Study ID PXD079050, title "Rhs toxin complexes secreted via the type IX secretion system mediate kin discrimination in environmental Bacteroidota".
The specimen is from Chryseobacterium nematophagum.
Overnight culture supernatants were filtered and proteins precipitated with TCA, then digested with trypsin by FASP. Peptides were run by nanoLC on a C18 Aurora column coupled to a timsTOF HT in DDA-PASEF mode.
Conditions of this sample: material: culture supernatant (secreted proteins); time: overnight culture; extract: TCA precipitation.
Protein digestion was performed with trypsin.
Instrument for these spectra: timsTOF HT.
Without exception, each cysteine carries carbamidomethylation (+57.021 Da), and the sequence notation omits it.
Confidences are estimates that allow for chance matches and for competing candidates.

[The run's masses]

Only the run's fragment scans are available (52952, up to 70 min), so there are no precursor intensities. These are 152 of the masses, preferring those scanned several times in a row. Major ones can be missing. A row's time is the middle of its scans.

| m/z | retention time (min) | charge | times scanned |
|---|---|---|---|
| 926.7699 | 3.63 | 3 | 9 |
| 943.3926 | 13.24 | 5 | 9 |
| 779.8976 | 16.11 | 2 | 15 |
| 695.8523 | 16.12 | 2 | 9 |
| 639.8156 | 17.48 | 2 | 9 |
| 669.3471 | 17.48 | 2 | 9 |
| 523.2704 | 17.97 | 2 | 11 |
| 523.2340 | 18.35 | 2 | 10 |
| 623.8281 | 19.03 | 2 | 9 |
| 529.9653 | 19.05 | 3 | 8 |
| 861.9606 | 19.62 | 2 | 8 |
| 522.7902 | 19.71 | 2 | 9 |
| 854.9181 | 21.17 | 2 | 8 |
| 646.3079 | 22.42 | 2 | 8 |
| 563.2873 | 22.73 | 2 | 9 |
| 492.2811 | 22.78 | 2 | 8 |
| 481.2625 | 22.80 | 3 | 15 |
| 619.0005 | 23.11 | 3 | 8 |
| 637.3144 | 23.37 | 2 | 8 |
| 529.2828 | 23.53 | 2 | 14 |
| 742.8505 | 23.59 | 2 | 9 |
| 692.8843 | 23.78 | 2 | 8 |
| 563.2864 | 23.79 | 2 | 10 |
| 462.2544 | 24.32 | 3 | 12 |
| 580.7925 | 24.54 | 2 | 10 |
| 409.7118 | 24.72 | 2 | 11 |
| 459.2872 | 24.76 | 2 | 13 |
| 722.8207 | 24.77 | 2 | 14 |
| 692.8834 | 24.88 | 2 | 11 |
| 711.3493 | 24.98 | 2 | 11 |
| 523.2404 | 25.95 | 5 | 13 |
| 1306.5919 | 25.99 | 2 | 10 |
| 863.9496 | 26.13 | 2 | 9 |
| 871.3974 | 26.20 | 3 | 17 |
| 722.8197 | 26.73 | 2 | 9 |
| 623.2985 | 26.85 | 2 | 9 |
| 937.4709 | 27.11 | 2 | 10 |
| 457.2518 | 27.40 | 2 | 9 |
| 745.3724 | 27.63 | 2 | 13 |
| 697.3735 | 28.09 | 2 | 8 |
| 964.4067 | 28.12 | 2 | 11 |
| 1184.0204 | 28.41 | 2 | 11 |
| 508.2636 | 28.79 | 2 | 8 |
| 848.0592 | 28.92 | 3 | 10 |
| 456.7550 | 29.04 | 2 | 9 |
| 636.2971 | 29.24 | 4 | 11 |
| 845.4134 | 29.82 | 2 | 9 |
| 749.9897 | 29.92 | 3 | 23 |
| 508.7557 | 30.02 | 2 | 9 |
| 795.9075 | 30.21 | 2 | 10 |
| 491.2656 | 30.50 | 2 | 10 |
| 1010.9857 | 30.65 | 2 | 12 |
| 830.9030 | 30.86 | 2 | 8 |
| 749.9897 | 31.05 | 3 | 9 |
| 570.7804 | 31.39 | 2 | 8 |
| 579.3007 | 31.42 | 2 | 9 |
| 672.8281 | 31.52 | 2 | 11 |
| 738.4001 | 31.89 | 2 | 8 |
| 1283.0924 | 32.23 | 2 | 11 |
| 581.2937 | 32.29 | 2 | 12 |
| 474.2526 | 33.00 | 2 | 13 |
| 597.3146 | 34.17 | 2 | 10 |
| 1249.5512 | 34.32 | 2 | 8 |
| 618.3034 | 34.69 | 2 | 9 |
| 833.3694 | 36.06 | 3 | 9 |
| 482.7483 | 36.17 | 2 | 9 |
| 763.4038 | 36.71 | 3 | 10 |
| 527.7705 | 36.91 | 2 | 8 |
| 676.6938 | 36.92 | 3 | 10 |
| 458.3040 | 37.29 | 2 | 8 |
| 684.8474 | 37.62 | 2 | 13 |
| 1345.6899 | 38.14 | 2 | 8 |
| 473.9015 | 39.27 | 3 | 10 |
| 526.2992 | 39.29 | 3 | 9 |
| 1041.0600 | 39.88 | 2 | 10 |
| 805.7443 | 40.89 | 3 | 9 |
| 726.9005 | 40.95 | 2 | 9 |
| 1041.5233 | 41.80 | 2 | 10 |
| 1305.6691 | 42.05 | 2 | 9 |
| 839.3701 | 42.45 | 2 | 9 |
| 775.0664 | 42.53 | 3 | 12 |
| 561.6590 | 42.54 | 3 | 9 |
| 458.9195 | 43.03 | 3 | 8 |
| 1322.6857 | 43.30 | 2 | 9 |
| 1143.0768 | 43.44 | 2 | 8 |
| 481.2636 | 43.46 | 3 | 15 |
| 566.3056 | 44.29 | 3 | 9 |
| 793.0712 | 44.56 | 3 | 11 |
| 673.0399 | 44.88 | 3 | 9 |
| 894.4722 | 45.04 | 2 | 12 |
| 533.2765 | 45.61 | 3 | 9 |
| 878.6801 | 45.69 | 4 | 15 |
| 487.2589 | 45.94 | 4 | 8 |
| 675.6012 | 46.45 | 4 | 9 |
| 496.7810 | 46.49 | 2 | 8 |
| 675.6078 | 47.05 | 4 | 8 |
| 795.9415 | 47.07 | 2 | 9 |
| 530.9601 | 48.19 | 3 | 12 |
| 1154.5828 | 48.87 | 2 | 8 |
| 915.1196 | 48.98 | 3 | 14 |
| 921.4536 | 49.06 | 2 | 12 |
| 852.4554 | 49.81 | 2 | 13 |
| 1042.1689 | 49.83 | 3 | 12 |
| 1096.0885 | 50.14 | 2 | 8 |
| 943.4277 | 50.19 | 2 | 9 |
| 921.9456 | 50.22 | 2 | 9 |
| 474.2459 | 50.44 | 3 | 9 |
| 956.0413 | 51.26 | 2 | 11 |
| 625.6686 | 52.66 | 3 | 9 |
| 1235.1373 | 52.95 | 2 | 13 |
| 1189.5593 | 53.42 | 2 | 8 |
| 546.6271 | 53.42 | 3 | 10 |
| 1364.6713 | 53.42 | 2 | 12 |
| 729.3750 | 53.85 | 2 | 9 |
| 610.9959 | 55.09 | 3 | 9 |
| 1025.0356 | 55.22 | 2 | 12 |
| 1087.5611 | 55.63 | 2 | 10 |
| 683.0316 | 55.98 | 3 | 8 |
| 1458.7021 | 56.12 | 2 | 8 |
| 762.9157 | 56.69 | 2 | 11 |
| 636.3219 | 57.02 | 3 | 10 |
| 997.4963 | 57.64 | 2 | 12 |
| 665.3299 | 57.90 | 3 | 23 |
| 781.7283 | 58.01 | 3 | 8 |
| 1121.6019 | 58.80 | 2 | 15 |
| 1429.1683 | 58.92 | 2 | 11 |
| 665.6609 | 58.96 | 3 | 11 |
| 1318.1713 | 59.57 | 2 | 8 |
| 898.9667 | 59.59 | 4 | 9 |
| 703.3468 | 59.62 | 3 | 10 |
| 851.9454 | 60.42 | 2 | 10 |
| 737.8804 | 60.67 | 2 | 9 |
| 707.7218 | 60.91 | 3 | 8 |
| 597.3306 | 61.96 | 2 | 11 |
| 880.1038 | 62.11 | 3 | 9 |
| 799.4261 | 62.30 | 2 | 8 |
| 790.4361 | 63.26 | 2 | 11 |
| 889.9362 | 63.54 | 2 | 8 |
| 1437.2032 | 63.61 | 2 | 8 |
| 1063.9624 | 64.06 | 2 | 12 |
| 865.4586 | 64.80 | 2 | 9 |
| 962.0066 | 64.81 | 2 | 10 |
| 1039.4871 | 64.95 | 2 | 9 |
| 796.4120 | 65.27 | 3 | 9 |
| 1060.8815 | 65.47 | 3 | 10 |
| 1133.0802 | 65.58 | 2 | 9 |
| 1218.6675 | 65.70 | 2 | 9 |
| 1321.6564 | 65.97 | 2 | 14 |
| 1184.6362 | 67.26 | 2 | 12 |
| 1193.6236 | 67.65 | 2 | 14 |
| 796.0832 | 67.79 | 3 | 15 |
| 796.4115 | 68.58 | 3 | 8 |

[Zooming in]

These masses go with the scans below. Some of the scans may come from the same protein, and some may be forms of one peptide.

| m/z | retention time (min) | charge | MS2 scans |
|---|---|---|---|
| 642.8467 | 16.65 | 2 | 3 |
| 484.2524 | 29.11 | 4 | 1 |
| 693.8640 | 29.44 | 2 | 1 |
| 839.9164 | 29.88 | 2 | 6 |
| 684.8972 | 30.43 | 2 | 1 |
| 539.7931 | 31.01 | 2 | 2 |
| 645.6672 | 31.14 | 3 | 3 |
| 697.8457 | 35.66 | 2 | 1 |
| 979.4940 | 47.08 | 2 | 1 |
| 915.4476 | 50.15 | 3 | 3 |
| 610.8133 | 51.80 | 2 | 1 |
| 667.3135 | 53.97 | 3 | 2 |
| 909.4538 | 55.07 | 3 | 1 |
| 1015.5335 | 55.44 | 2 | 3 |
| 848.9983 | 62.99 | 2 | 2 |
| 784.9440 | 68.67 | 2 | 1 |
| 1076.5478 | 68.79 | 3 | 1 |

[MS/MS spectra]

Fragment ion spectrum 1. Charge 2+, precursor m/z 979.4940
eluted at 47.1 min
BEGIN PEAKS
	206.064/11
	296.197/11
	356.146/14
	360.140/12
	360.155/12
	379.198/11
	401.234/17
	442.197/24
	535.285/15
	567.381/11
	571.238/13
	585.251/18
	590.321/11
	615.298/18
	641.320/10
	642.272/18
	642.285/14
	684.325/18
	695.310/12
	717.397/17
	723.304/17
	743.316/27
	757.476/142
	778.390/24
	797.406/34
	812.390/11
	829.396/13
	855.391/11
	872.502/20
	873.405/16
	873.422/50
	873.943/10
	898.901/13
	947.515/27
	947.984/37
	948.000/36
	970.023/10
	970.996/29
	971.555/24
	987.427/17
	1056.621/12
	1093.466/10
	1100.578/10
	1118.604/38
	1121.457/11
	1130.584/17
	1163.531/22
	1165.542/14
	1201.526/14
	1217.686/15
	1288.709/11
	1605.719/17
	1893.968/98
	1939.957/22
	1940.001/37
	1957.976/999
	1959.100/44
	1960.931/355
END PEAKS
Interpreted peaks: y6 757.476; y7 872.502; y8 971.555; y9 1118.604; y10 1217.686; y11 1288.709; b8 987.427; b10 1201.526; y9-H2O 1100.578; y12-H2O(2+) 717.397; b3-H2O 360.155; b6-H2O 723.304; precursor 1957.976
Shortlist:
1. FTEEYAVM(ox)VDPFRPLK | high, 90%

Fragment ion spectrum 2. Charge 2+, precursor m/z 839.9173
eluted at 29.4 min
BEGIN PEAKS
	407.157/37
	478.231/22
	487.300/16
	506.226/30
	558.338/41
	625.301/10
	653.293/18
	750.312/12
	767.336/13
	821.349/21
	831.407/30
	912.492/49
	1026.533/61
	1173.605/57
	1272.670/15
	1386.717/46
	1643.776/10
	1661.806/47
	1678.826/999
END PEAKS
Interpreted peaks: y4 487.300; y5 558.338; y9 912.492; y10 1026.533; y11 1173.605; y12 1272.670; y13 1386.717; b3 407.157; b4 506.226; b5 653.293; b6 767.336; b6-NH3 750.312; b7-NH3 821.349; a4 478.231; a5 625.301; precursor-NH3(2+) 831.407; precursor 1678.826
Shortlist:
1. YENVFNAPADAPSKR | very high, 99%

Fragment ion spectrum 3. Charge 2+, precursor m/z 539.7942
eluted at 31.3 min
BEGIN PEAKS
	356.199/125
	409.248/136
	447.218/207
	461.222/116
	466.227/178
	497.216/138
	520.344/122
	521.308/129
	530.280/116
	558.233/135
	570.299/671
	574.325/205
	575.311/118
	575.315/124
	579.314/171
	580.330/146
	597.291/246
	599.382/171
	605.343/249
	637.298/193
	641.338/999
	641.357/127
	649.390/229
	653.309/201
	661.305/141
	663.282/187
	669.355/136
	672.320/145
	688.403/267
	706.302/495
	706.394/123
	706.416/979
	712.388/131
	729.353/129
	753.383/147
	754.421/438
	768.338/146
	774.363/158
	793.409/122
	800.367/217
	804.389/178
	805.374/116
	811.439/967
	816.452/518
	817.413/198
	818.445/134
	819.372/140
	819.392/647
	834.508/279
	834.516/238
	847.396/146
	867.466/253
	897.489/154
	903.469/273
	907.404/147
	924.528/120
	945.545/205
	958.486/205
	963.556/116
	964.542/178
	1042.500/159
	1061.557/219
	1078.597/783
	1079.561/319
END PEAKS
Interpreted peaks: y4 520.344; y5 649.390; y6 706.416; y7 834.508; y8 963.556; b6 706.302; b7 819.392; y6-H2O 688.403; y7-NH3(2+) 409.248; y8-H2O 945.545
Shortlist:
1. DEKGEFLIK | very high, 99%

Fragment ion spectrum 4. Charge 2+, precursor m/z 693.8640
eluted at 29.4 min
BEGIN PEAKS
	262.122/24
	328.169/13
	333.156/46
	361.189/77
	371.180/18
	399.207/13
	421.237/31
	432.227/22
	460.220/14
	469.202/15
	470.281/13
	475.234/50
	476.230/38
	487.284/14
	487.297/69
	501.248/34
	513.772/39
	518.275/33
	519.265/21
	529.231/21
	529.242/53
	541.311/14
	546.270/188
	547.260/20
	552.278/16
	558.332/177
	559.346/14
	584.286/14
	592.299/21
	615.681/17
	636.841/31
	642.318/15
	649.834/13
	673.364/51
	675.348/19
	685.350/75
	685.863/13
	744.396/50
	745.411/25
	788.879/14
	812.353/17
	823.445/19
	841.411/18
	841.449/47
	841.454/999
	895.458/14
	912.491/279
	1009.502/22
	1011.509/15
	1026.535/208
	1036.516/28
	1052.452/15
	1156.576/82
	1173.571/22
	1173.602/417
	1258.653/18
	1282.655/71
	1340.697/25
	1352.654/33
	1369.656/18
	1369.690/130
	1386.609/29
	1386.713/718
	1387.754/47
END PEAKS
Against scan 2, the neutral mass is about 292.11 Da lighter. Recurring here: that scan's y4, y5, y9, y10 and y11. Shifted by that mass: that scan's b5 to 361.189 (b3 here), b6 to 475.234 (b4 here).
Interpreted peaks: y4 487.297; y5 558.332; y6 673.364; y7 744.396; y8 841.454; y8(2+) 421.237; y9 912.491; y10 1026.535; y10(2+) 513.772; y11 1173.602; y12(2+) 636.841; b3 361.189; b4 475.234; b5 546.270; y4-NH3 470.281; y5-NH3 541.311; y8-H2O 823.445; y9-NH3 895.458; y10-NH3 1009.502; y11-NH3 1156.576; b5-NH3 529.242; b8-NH3 812.353; a5 518.275; precursor-NH3(2+) 685.350; precursor 1386.713; int(FNA) 333.156; int(VFNA) 432.227
Shortlist:
1. NVFNAPADAPSKR | very high, 99%

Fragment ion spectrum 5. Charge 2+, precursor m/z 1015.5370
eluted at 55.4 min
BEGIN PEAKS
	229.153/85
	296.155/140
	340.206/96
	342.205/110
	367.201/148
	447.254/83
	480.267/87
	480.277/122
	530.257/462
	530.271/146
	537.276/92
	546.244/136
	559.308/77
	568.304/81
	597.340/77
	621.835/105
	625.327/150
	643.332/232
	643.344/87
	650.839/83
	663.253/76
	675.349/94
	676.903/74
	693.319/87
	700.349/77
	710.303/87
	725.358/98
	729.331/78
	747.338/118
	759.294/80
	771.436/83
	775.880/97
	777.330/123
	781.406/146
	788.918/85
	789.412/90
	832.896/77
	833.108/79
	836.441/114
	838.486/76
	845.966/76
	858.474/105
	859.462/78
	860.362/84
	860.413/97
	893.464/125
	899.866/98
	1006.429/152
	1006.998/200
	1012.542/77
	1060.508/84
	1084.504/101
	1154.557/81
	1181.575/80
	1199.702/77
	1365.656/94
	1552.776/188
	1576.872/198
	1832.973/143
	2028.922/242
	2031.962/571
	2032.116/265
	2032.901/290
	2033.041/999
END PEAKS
Interpreted peaks: y4 530.257; y5 643.344; y6 771.436; y7 858.474; y10(2+) 625.327; y13(2+) 775.880; b3 296.155; b4 367.201; b5 480.277; b8 781.406; y9-NH3(2+) 559.308; b11-H2O 1154.557; precursor-NH3(2+) 1006.998
Shortlist:
1. (pyro)-QIAAISVDDYISKIPEER | high, 90%

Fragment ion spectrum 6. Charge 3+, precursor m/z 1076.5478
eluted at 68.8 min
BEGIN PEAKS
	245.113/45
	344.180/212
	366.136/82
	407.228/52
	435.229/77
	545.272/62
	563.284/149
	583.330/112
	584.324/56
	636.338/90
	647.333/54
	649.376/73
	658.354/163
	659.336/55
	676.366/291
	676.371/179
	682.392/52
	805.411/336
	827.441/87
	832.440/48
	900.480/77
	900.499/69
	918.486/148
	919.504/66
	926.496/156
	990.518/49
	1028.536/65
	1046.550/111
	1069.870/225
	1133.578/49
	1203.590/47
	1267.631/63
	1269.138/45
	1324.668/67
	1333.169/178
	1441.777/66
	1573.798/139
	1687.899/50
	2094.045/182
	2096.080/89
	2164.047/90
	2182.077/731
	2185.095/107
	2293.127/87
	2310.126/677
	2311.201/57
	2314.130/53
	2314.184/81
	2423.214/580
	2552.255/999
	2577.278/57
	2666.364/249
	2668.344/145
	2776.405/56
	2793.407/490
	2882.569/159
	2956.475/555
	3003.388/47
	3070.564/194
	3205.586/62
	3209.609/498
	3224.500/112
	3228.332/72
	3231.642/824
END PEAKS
Interpreted peaks: y11(2+) 636.338; y17(2+) 990.518; y19 2182.077; y20 2310.126; y22 2552.255; y23(2+) 1333.169; y24 2793.407; y25 2956.475; b4 435.229; b5 563.284; b6 676.366; b7 805.411; b8 918.486; b9 1046.550; b10 1133.578; b21 2423.214; y19-H2O 2164.047; y20-NH3 2293.127; y22-H2O(2+) 1267.631; y23-NH3(2+) 1324.668; y24-NH3 2776.405; b5-H2O 545.272; b6-H2O 658.354; b6-NH3 659.336; b8-H2O 900.480; b9-H2O 1028.536; b21-NH3(2+) 1203.590; a4 407.228
Shortlist:
1. GTIYQIELQSDDTVFFVLESHSPIYTPK | high, 90%

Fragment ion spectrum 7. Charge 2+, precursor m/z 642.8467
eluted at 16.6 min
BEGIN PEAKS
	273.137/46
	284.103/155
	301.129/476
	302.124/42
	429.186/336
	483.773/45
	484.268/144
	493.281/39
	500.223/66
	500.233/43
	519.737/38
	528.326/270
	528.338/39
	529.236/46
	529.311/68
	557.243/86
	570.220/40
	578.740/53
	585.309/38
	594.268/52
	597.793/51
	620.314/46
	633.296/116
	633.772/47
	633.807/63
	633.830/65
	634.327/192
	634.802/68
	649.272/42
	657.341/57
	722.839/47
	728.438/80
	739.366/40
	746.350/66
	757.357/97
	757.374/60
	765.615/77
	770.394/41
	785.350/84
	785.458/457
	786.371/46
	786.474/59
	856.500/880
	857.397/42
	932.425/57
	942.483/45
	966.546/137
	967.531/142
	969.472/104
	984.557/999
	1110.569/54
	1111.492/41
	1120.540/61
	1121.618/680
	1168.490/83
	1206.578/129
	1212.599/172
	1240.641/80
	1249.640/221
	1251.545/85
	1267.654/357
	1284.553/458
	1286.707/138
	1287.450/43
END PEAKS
Interpreted peaks: y4 528.326; y6 728.438; y7 785.458; y8 856.500; y9 984.557; y10 1121.618; b2 301.129; b3 429.186; b4 500.223; b5 557.243; b7 757.357; b10 1110.569; y9-H2O 966.546; y9-NH3 967.531; y9-H2O(2+) 483.773; y9-NH3(2+) 484.268; a2 273.137; precursor-H2O(2+) 633.830; precursor-NH3(2+) 634.327
Shortlist:
1. YHQAGSIPQKR | very high, 99%

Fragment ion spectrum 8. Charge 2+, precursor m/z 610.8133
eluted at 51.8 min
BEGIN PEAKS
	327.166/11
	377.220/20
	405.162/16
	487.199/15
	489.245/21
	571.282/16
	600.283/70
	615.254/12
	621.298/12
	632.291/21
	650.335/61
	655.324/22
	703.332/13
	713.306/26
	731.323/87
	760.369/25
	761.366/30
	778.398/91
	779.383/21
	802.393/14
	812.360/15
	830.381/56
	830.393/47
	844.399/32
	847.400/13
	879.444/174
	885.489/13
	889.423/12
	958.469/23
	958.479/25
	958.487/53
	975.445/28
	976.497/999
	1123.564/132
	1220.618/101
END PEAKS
Interpreted peaks: y3 377.220; y5 650.335; y6 778.398; y7 879.444; y8 976.497; y9 1123.564; b5 571.282; b6 731.323; b7 844.399; b8 975.445; y6-NH3 761.366; y8-H2O 958.487; b6-H2O 713.306; precursor 1220.618; int(PTQ) 327.166; int(CLM) 405.162; int(PTQC) 487.199; int(PTQCL) 600.283
Shortlist:
1. PFPTQCLMVK | very high, 99%

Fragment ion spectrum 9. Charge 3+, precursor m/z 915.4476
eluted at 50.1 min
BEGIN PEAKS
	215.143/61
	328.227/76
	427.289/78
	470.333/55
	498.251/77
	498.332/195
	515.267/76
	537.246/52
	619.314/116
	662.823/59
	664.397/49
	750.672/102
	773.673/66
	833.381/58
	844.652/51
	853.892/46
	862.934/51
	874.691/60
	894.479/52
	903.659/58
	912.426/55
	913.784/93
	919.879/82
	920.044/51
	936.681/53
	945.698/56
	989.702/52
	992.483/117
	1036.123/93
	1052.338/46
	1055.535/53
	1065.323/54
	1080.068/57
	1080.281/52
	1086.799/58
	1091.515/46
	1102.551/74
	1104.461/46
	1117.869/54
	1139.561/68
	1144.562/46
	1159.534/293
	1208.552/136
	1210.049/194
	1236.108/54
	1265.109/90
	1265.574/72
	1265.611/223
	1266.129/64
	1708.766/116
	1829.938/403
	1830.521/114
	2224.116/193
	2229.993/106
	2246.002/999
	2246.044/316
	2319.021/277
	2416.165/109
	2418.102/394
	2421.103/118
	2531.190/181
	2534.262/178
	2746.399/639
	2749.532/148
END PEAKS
Interpreted peaks: no ion series assigned
Shortlist: none found

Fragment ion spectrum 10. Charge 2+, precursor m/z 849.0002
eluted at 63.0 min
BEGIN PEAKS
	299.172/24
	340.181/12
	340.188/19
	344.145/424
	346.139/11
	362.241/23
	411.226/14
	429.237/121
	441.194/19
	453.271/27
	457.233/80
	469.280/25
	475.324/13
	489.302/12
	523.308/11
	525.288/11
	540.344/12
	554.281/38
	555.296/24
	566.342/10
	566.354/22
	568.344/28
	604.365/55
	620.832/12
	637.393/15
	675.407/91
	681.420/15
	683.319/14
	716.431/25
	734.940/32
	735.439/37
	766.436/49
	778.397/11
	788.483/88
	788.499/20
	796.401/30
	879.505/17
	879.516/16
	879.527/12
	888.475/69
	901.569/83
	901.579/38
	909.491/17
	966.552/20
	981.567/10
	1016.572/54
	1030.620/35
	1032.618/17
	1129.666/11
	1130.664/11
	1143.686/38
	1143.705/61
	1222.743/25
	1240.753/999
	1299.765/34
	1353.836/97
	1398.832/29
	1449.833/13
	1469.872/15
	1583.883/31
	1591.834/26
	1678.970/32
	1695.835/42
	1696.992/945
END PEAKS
Interpreted peaks: y3 362.241; y4 475.324; y5 604.365; y6 675.407; y7 788.483; y8 901.569; y9 1030.620; y10 1143.705; y11 1240.753; y12 1353.836; y13(2+) 734.940; y14 1583.883; b3 344.145; b4 457.233; b5 554.281; b7 796.401; b8 909.491; y11-H2O 1222.743; b7-H2O 778.397; a4 429.237; int(PLE) 340.188; int(IPLE) 453.271; int(PLELI) 566.354; int(PLELIA) 637.393; y13(2+) M+1 735.439
Shortlist:
1. IDDIPLELIAEISKK | very high, 99%

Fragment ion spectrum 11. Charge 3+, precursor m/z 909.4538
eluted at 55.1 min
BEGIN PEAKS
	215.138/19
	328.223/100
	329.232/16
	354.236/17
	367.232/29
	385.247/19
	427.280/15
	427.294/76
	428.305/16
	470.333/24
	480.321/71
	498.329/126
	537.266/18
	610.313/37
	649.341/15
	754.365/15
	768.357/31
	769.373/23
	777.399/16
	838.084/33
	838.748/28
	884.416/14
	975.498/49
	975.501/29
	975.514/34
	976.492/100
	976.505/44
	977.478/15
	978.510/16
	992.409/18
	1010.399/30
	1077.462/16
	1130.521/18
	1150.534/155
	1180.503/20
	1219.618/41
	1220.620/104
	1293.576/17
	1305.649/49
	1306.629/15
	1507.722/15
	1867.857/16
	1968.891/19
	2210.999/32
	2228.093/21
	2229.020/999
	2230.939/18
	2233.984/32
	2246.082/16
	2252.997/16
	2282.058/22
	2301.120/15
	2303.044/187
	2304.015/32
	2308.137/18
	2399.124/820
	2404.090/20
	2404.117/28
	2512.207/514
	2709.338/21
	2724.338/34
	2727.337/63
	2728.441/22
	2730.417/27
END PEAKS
Interpreted peaks: y10 1219.618; y11 1306.629; y15 1867.857; y16 1968.891; y18 2229.020; y19(2+) 1150.534; y20 2399.124; y21 2512.207; b2 215.138; b3 328.223; b4 427.294; b5 498.329; b13 1507.722; b13(2+) 754.365; b17(2+) 975.498; y18-H2O 2210.999; y19-H2O 2282.058; b5-H2O 480.321; a5 470.333
Shortlist:
1. TLIVAPYTTHCYSPFPTQ(-nh3)CLM(ox)VK | very low, 25%

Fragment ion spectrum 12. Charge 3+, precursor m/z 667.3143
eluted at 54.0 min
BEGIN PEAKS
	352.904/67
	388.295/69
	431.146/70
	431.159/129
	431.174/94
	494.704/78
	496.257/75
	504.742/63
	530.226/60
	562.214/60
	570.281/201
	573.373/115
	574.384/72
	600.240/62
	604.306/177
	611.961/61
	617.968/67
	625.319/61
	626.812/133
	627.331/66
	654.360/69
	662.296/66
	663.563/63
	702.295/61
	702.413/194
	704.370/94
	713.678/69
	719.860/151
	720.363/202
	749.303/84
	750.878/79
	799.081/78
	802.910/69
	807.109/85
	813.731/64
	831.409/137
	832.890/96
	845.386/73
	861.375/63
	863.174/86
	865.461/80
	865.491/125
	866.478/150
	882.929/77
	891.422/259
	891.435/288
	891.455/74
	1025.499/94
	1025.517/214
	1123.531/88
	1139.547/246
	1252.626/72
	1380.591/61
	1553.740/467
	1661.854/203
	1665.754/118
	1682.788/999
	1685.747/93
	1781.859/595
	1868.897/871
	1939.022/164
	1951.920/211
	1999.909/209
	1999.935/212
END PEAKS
Interpreted peaks: y3 388.295; y5 573.373; y6 702.413; y7 865.491; y8 1025.517; y9 1139.547; y9(2+) 570.281; y10 1252.626; y10(2+) 626.812; y11(2+) 719.860; y12 1553.740; y13 1682.788; y14 1781.859; y14(2+) 891.435; y15 1868.897; b5 562.214; b7 861.375; y8-NH3(2+) 504.742; y13-NH3 1665.754; y13-H2O(2+) 832.890; y14-NH3(2+) 882.929; precursor 1999.935; int(EDW) 431.159; int(VEDW) 530.226; y11(2+) M+1 720.363
Shortlist:
1. MSVEDWINCYEANLKK | very high, 99%

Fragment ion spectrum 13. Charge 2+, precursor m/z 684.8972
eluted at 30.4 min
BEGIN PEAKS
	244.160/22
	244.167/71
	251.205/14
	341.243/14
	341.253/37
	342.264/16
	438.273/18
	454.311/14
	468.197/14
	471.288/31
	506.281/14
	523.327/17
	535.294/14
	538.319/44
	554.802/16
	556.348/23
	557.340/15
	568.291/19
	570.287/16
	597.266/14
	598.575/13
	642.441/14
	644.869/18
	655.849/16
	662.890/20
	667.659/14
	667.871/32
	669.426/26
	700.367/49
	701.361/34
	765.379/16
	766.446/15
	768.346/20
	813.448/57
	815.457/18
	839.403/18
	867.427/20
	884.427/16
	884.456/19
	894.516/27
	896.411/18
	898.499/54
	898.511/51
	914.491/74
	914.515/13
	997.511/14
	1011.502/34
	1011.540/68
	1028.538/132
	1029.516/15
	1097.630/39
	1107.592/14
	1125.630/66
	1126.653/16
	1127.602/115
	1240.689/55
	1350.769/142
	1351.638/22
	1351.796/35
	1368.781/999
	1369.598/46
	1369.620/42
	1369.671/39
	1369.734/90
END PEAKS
Interpreted peaks: y2 244.167; y4 471.288; y6 700.367; y7 813.448; y8 914.491; y9 1028.538; y10 1127.602; y11 1240.689; b3 341.253; b5 556.348; b6 669.426; b8 898.499; b10 1125.630; y9-NH3 1011.502; b4-NH3 438.273; b7-NH3 766.446; b10-NH3(2+) 554.802; a10 1097.630; precursor 1368.781
Shortlist:
1. KLVNTINDNLPK | very high, 99%

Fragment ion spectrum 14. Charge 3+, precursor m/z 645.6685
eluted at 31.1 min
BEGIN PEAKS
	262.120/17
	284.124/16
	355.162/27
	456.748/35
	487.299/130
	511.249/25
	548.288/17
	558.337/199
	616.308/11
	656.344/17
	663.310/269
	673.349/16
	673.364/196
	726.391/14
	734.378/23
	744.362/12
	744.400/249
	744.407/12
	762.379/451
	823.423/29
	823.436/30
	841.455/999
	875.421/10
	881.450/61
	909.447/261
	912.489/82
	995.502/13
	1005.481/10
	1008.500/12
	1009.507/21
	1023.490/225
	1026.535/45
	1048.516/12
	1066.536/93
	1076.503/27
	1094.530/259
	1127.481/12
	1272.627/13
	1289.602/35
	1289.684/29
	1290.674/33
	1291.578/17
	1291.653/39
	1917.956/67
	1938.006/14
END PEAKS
Against scan 2, this peptide measures about 256.16 Da heavier. The peaks in common include that scan's y4, y5, y9 and y10. Shifted by that mass: that scan's b3 to 663.310 (b5 here), b4 to 762.379 (b6 here), b5 to 909.447 (b7 here), b6 to 1023.490 (b8 here).
Interpreted peaks: y4 487.299; y5 558.337; y6 673.364; y7 744.400; y8 841.455; y9 912.489; y9(2+) 456.748; y10 1026.535; b4 548.288; b5 663.310; b6 762.379; b7 909.447; b8 1023.490; b9 1094.530; y6-NH3 656.344; y7-H2O 726.391; y8-H2O 823.436; y10-NH3 1009.507; b6-H2O 744.362; b8-H2O 1005.481; a7 881.450; a8 995.502; a9 1066.536; int(FN) 262.120; int(PAD) 284.124; int(APAD) 355.162
Shortlist:
1. VRYEN(deam)VFNAPADAPSKR | high, 90%

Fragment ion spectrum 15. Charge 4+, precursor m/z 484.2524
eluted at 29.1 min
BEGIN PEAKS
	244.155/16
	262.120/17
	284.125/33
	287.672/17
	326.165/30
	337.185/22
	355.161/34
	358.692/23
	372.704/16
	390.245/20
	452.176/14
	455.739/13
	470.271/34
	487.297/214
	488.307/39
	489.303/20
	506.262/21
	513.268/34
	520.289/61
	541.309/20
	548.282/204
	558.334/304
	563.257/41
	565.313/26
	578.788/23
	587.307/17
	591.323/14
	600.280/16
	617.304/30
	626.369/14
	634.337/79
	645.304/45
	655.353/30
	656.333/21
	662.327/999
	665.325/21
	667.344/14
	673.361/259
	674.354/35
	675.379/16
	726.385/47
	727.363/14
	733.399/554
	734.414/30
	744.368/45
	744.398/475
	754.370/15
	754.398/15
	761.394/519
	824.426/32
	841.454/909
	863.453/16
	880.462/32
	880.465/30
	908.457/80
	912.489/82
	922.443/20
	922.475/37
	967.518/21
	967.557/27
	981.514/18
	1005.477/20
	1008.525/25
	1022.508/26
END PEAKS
Relative to scan 14, the neutral mass is about 1.00 Da lighter. The peaks in common include that scan's b4, y4, y5, y6, y7, y8 and y9. Moved by the same mass: scan 14's b7 to 908.457, b8 to 1022.508.
Interpreted peaks: y3 390.245; y4 487.297; y4(2+) 244.155; y5 558.334; y6 673.361; y6(2+) 337.185; y7 744.398; y7(2+) 372.704; y8 841.454; y9 912.489; y11(2+) 587.307; b4 548.282; b5 662.327; b6 761.394; b7 908.457; b8 1022.508; y4-NH3 470.271; y5-NH3 541.309; y6-H2O 655.353; y6-NH3 656.333; y7-H2O 726.385; y8-NH3 824.426; y10-H2O 1008.525; y11-NH3(2+) 578.788; b5-NH3 645.304; b6-NH3 744.368; b8-NH3 1005.477; a4 520.289; a6 733.399; a7 880.465; int(FN) 262.120; int(PAD) 284.125; int(APAD) 355.161; int(RYEN) 563.257
Shortlist:
1. VRYENVFNAPADAPSKR | very high, 99%

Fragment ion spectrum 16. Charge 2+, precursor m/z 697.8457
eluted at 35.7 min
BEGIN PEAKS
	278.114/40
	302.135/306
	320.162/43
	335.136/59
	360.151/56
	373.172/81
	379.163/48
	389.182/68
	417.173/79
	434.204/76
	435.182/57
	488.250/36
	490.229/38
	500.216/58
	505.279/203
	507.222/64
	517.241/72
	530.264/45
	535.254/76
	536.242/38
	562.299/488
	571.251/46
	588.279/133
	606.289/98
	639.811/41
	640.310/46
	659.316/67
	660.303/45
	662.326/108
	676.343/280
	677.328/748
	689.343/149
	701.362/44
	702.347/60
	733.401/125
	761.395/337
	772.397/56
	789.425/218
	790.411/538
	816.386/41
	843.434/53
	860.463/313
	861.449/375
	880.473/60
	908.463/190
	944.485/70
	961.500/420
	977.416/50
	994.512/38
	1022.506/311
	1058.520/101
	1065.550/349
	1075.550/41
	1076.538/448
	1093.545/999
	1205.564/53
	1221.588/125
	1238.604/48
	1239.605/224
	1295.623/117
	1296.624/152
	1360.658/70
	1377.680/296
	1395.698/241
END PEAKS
Against scan 15, the neutral mass is about 539.30 Da lighter. Shared peaks include that scan's b5, b6, b7 and b8.
Interpreted peaks: y3 302.135; y4 373.172; b5 662.326; b6 761.395; b7 908.463; b8 1022.506; b9 1093.545; a6 733.401; a7 880.473; a8 994.512; a9 1065.550; int(ENVF) 490.229
Shortlist:
1. VRYENVFNAPAD | very high, 99%

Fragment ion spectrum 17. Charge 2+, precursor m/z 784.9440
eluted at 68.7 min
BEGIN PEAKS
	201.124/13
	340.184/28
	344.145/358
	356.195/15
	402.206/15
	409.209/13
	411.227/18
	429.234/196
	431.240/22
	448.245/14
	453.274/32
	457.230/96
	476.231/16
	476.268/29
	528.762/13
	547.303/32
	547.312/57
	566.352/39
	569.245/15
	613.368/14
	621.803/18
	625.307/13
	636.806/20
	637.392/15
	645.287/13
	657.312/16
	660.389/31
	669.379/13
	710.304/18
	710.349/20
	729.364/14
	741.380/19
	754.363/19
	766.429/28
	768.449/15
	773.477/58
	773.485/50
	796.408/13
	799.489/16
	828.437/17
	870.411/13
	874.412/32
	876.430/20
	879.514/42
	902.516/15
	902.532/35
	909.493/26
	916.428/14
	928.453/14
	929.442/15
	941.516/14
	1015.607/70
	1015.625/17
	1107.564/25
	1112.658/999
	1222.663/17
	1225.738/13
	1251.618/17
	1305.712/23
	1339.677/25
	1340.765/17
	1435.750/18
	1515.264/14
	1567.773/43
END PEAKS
Compared with scan 10, this peptide measures about 128.11 Da lighter. Recurring here: that scan's b3, b4, b7 and b8. Shifted by that mass: scan 10's y9 to 902.516 (y8 here), y10 to 1015.607 (y9 here), y11 to 1112.658 (y10 here), y12 to 1225.738 (y11 here).
Interpreted peaks: y4 476.268; y5 547.312; y6 660.389; y7 773.477; y8 902.516; y9 1015.607; y10 1112.658; y11 1225.738; y11(2+) 613.368; y12 1340.765; b3 344.145; b4 457.230; b7 796.408; b8 909.493; b11 1222.663; a2 201.124; a4 429.234; int(IPLE) 453.274; int(PLELI) 566.352; int(PLELIA) 637.392
Shortlist:
1. IDDIPLELIAEISK | very high, 99%

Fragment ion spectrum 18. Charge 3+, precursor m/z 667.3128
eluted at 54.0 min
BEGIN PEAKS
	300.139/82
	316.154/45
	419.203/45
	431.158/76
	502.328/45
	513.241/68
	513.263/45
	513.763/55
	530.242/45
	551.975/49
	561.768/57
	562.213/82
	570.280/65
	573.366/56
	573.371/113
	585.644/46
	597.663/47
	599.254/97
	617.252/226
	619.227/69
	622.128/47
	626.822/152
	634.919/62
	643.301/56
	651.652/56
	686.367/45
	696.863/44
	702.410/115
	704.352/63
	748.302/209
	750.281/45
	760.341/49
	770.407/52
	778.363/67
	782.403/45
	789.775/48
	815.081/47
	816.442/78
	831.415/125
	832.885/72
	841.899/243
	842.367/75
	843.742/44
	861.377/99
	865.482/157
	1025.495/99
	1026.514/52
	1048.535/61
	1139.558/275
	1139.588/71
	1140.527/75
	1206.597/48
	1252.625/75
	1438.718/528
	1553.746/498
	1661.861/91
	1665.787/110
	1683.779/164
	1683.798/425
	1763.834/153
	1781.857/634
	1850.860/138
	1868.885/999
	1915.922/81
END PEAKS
Same precursor as scan 12 and at about the same time. The peaks in common include scan 12's y8, y9, y9(2+), y10, y10(2+), y12, y14 and y15.
Interpreted peaks: y4 502.328; y5 573.371; y6 702.410; y7 865.482; y8 1025.495; y8(2+) 513.263; y9 1139.558; y9(2+) 570.280; y10 1252.625; y10(2+) 626.822; y11 1438.718; y12 1553.746; y13(2+) 841.899; y14 1781.857; y15 1868.885; b5 562.213; b6 748.302; b7 861.377; y9-NH3(2+) 561.768; y13-NH3 1665.787; y13-H2O(2+) 832.885; y14-H2O 1763.834; y15-H2O 1850.860; b3-H2O 300.139; int(EDW) 431.158; y8(2+) M+1 513.763
Shortlist:
1. MSVEDWINCYEANLKK | very high, 99%

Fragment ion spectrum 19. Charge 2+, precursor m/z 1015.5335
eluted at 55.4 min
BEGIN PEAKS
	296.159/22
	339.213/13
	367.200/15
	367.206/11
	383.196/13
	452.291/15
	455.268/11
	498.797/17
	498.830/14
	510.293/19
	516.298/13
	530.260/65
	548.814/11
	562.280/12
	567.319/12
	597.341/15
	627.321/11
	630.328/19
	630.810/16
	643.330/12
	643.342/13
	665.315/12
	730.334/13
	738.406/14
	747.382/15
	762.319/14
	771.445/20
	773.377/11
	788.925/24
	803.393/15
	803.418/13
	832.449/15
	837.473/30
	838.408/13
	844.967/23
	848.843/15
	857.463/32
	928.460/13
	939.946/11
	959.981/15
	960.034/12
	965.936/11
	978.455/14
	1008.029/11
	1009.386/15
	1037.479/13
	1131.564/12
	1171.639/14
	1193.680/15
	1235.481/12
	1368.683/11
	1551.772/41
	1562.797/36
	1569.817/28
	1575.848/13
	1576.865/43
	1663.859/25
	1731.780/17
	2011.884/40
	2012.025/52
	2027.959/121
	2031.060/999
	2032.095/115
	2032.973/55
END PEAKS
The same precursor as scan 5 and at about the same time. Recurring here: that scan's b3, b4, y4, y5 and y6.
Interpreted peaks: y4 530.260; y5 643.342; y6 771.445; y14 1663.859; b3 296.159; b4 367.200; b6 567.319; b17(2+) 928.460
Shortlist:
1. (pyro)-QIAAISVDDYISKIPEER | high, 90%

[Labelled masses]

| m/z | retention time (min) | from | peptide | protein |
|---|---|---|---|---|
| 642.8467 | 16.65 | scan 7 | YHQAGSIPQKR | Homogentisate 1,2-dioxygenase (A0A3M7L9I7) |
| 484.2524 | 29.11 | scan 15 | VRYENVFNAPADAPSKR | DUF4377 domain-containing protein (A0A3M7L5R5) |
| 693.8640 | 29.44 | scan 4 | NVFNAPADAPSKR | DUF4377 domain-containing protein (A0A3M7L5R5) |
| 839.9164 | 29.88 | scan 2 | YENVFNAPADAPSKR | DUF4377 domain-containing protein (A0A3M7L5R5) |
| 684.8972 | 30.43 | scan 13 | KLVNTINDNLPK | DUF1801 domain-containing protein (A0A3M7LF43) |
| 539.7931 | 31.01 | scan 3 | DEKGEFLIK | Homogentisate 1,2-dioxygenase (A0A3M7L9I7) |
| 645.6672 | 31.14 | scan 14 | VRYEN(deam)VFNAPADAPSKR | DUF4377 domain-containing protein (A0A3M7L5R5) |
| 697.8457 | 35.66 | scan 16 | VRYENVFNAPAD | DUF4377 domain-containing protein (A0A3M7L5R5) |
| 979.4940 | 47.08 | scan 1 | FTEEYAVM(ox)VDPFRPLK | Homogentisate 1,2-dioxygenase (A0A3M7L9I7) |
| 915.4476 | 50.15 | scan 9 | no label | - |
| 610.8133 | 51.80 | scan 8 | PFPTQCLMVK | DUF4377 domain-containing protein (A0A3M7L5R5) |
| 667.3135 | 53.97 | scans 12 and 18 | MSVEDWINCYEANLKK | DUF1801 domain-containing protein (A0A3M7LF43) |
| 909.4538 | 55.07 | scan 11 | TLIVAPYTTHCYSPFPTQ(-nh3)CLM(ox)VK (only a guess) | DUF4377 domain-containing protein (A0A3M7L5R5), if the peptide is right |
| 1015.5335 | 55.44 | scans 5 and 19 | (pyro)-QIAAISVDDYISKIPEER | DUF1801 domain-containing protein (A0A3M7LF43) |
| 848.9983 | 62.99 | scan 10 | IDDIPLELIAEISKK | DUF1801 domain-containing protein (A0A3M7LF43) |
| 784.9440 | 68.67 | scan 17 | IDDIPLELIAEISK | DUF1801 domain-containing protein (A0A3M7LF43) |
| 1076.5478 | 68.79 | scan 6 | GTIYQIELQSDDTVFFVLESHSPIYTPK | Homogentisate 1,2-dioxygenase (A0A3M7L9I7) |

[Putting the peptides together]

- Scans 1, 3, 6 and 7: 4 peptides of Homogentisate 1,2-dioxygenase (D1632_15070, A0A3M7L9I7). These scans cover residues 3-13, 152-179, 209-217 and 349-364 of its 383 residues.
- Scans 2, 4, 8, 14, 15 and 16: 5 peptides of DUF4377 domain-containing protein (D1632_17330, A0A3M7L5R5). These scans cover residues 109-118 and 147-163 of its 177 residues. Scan 11 may belong here too.
- Scans 5, 10, 12, 13, 17, 18 and 19: 5 peptides of DUF1801 domain-containing protein (D1632_00045, A0A3M7LF43). These scans cover residues 2-19, 25-36 and 121-151 of its 151 residues.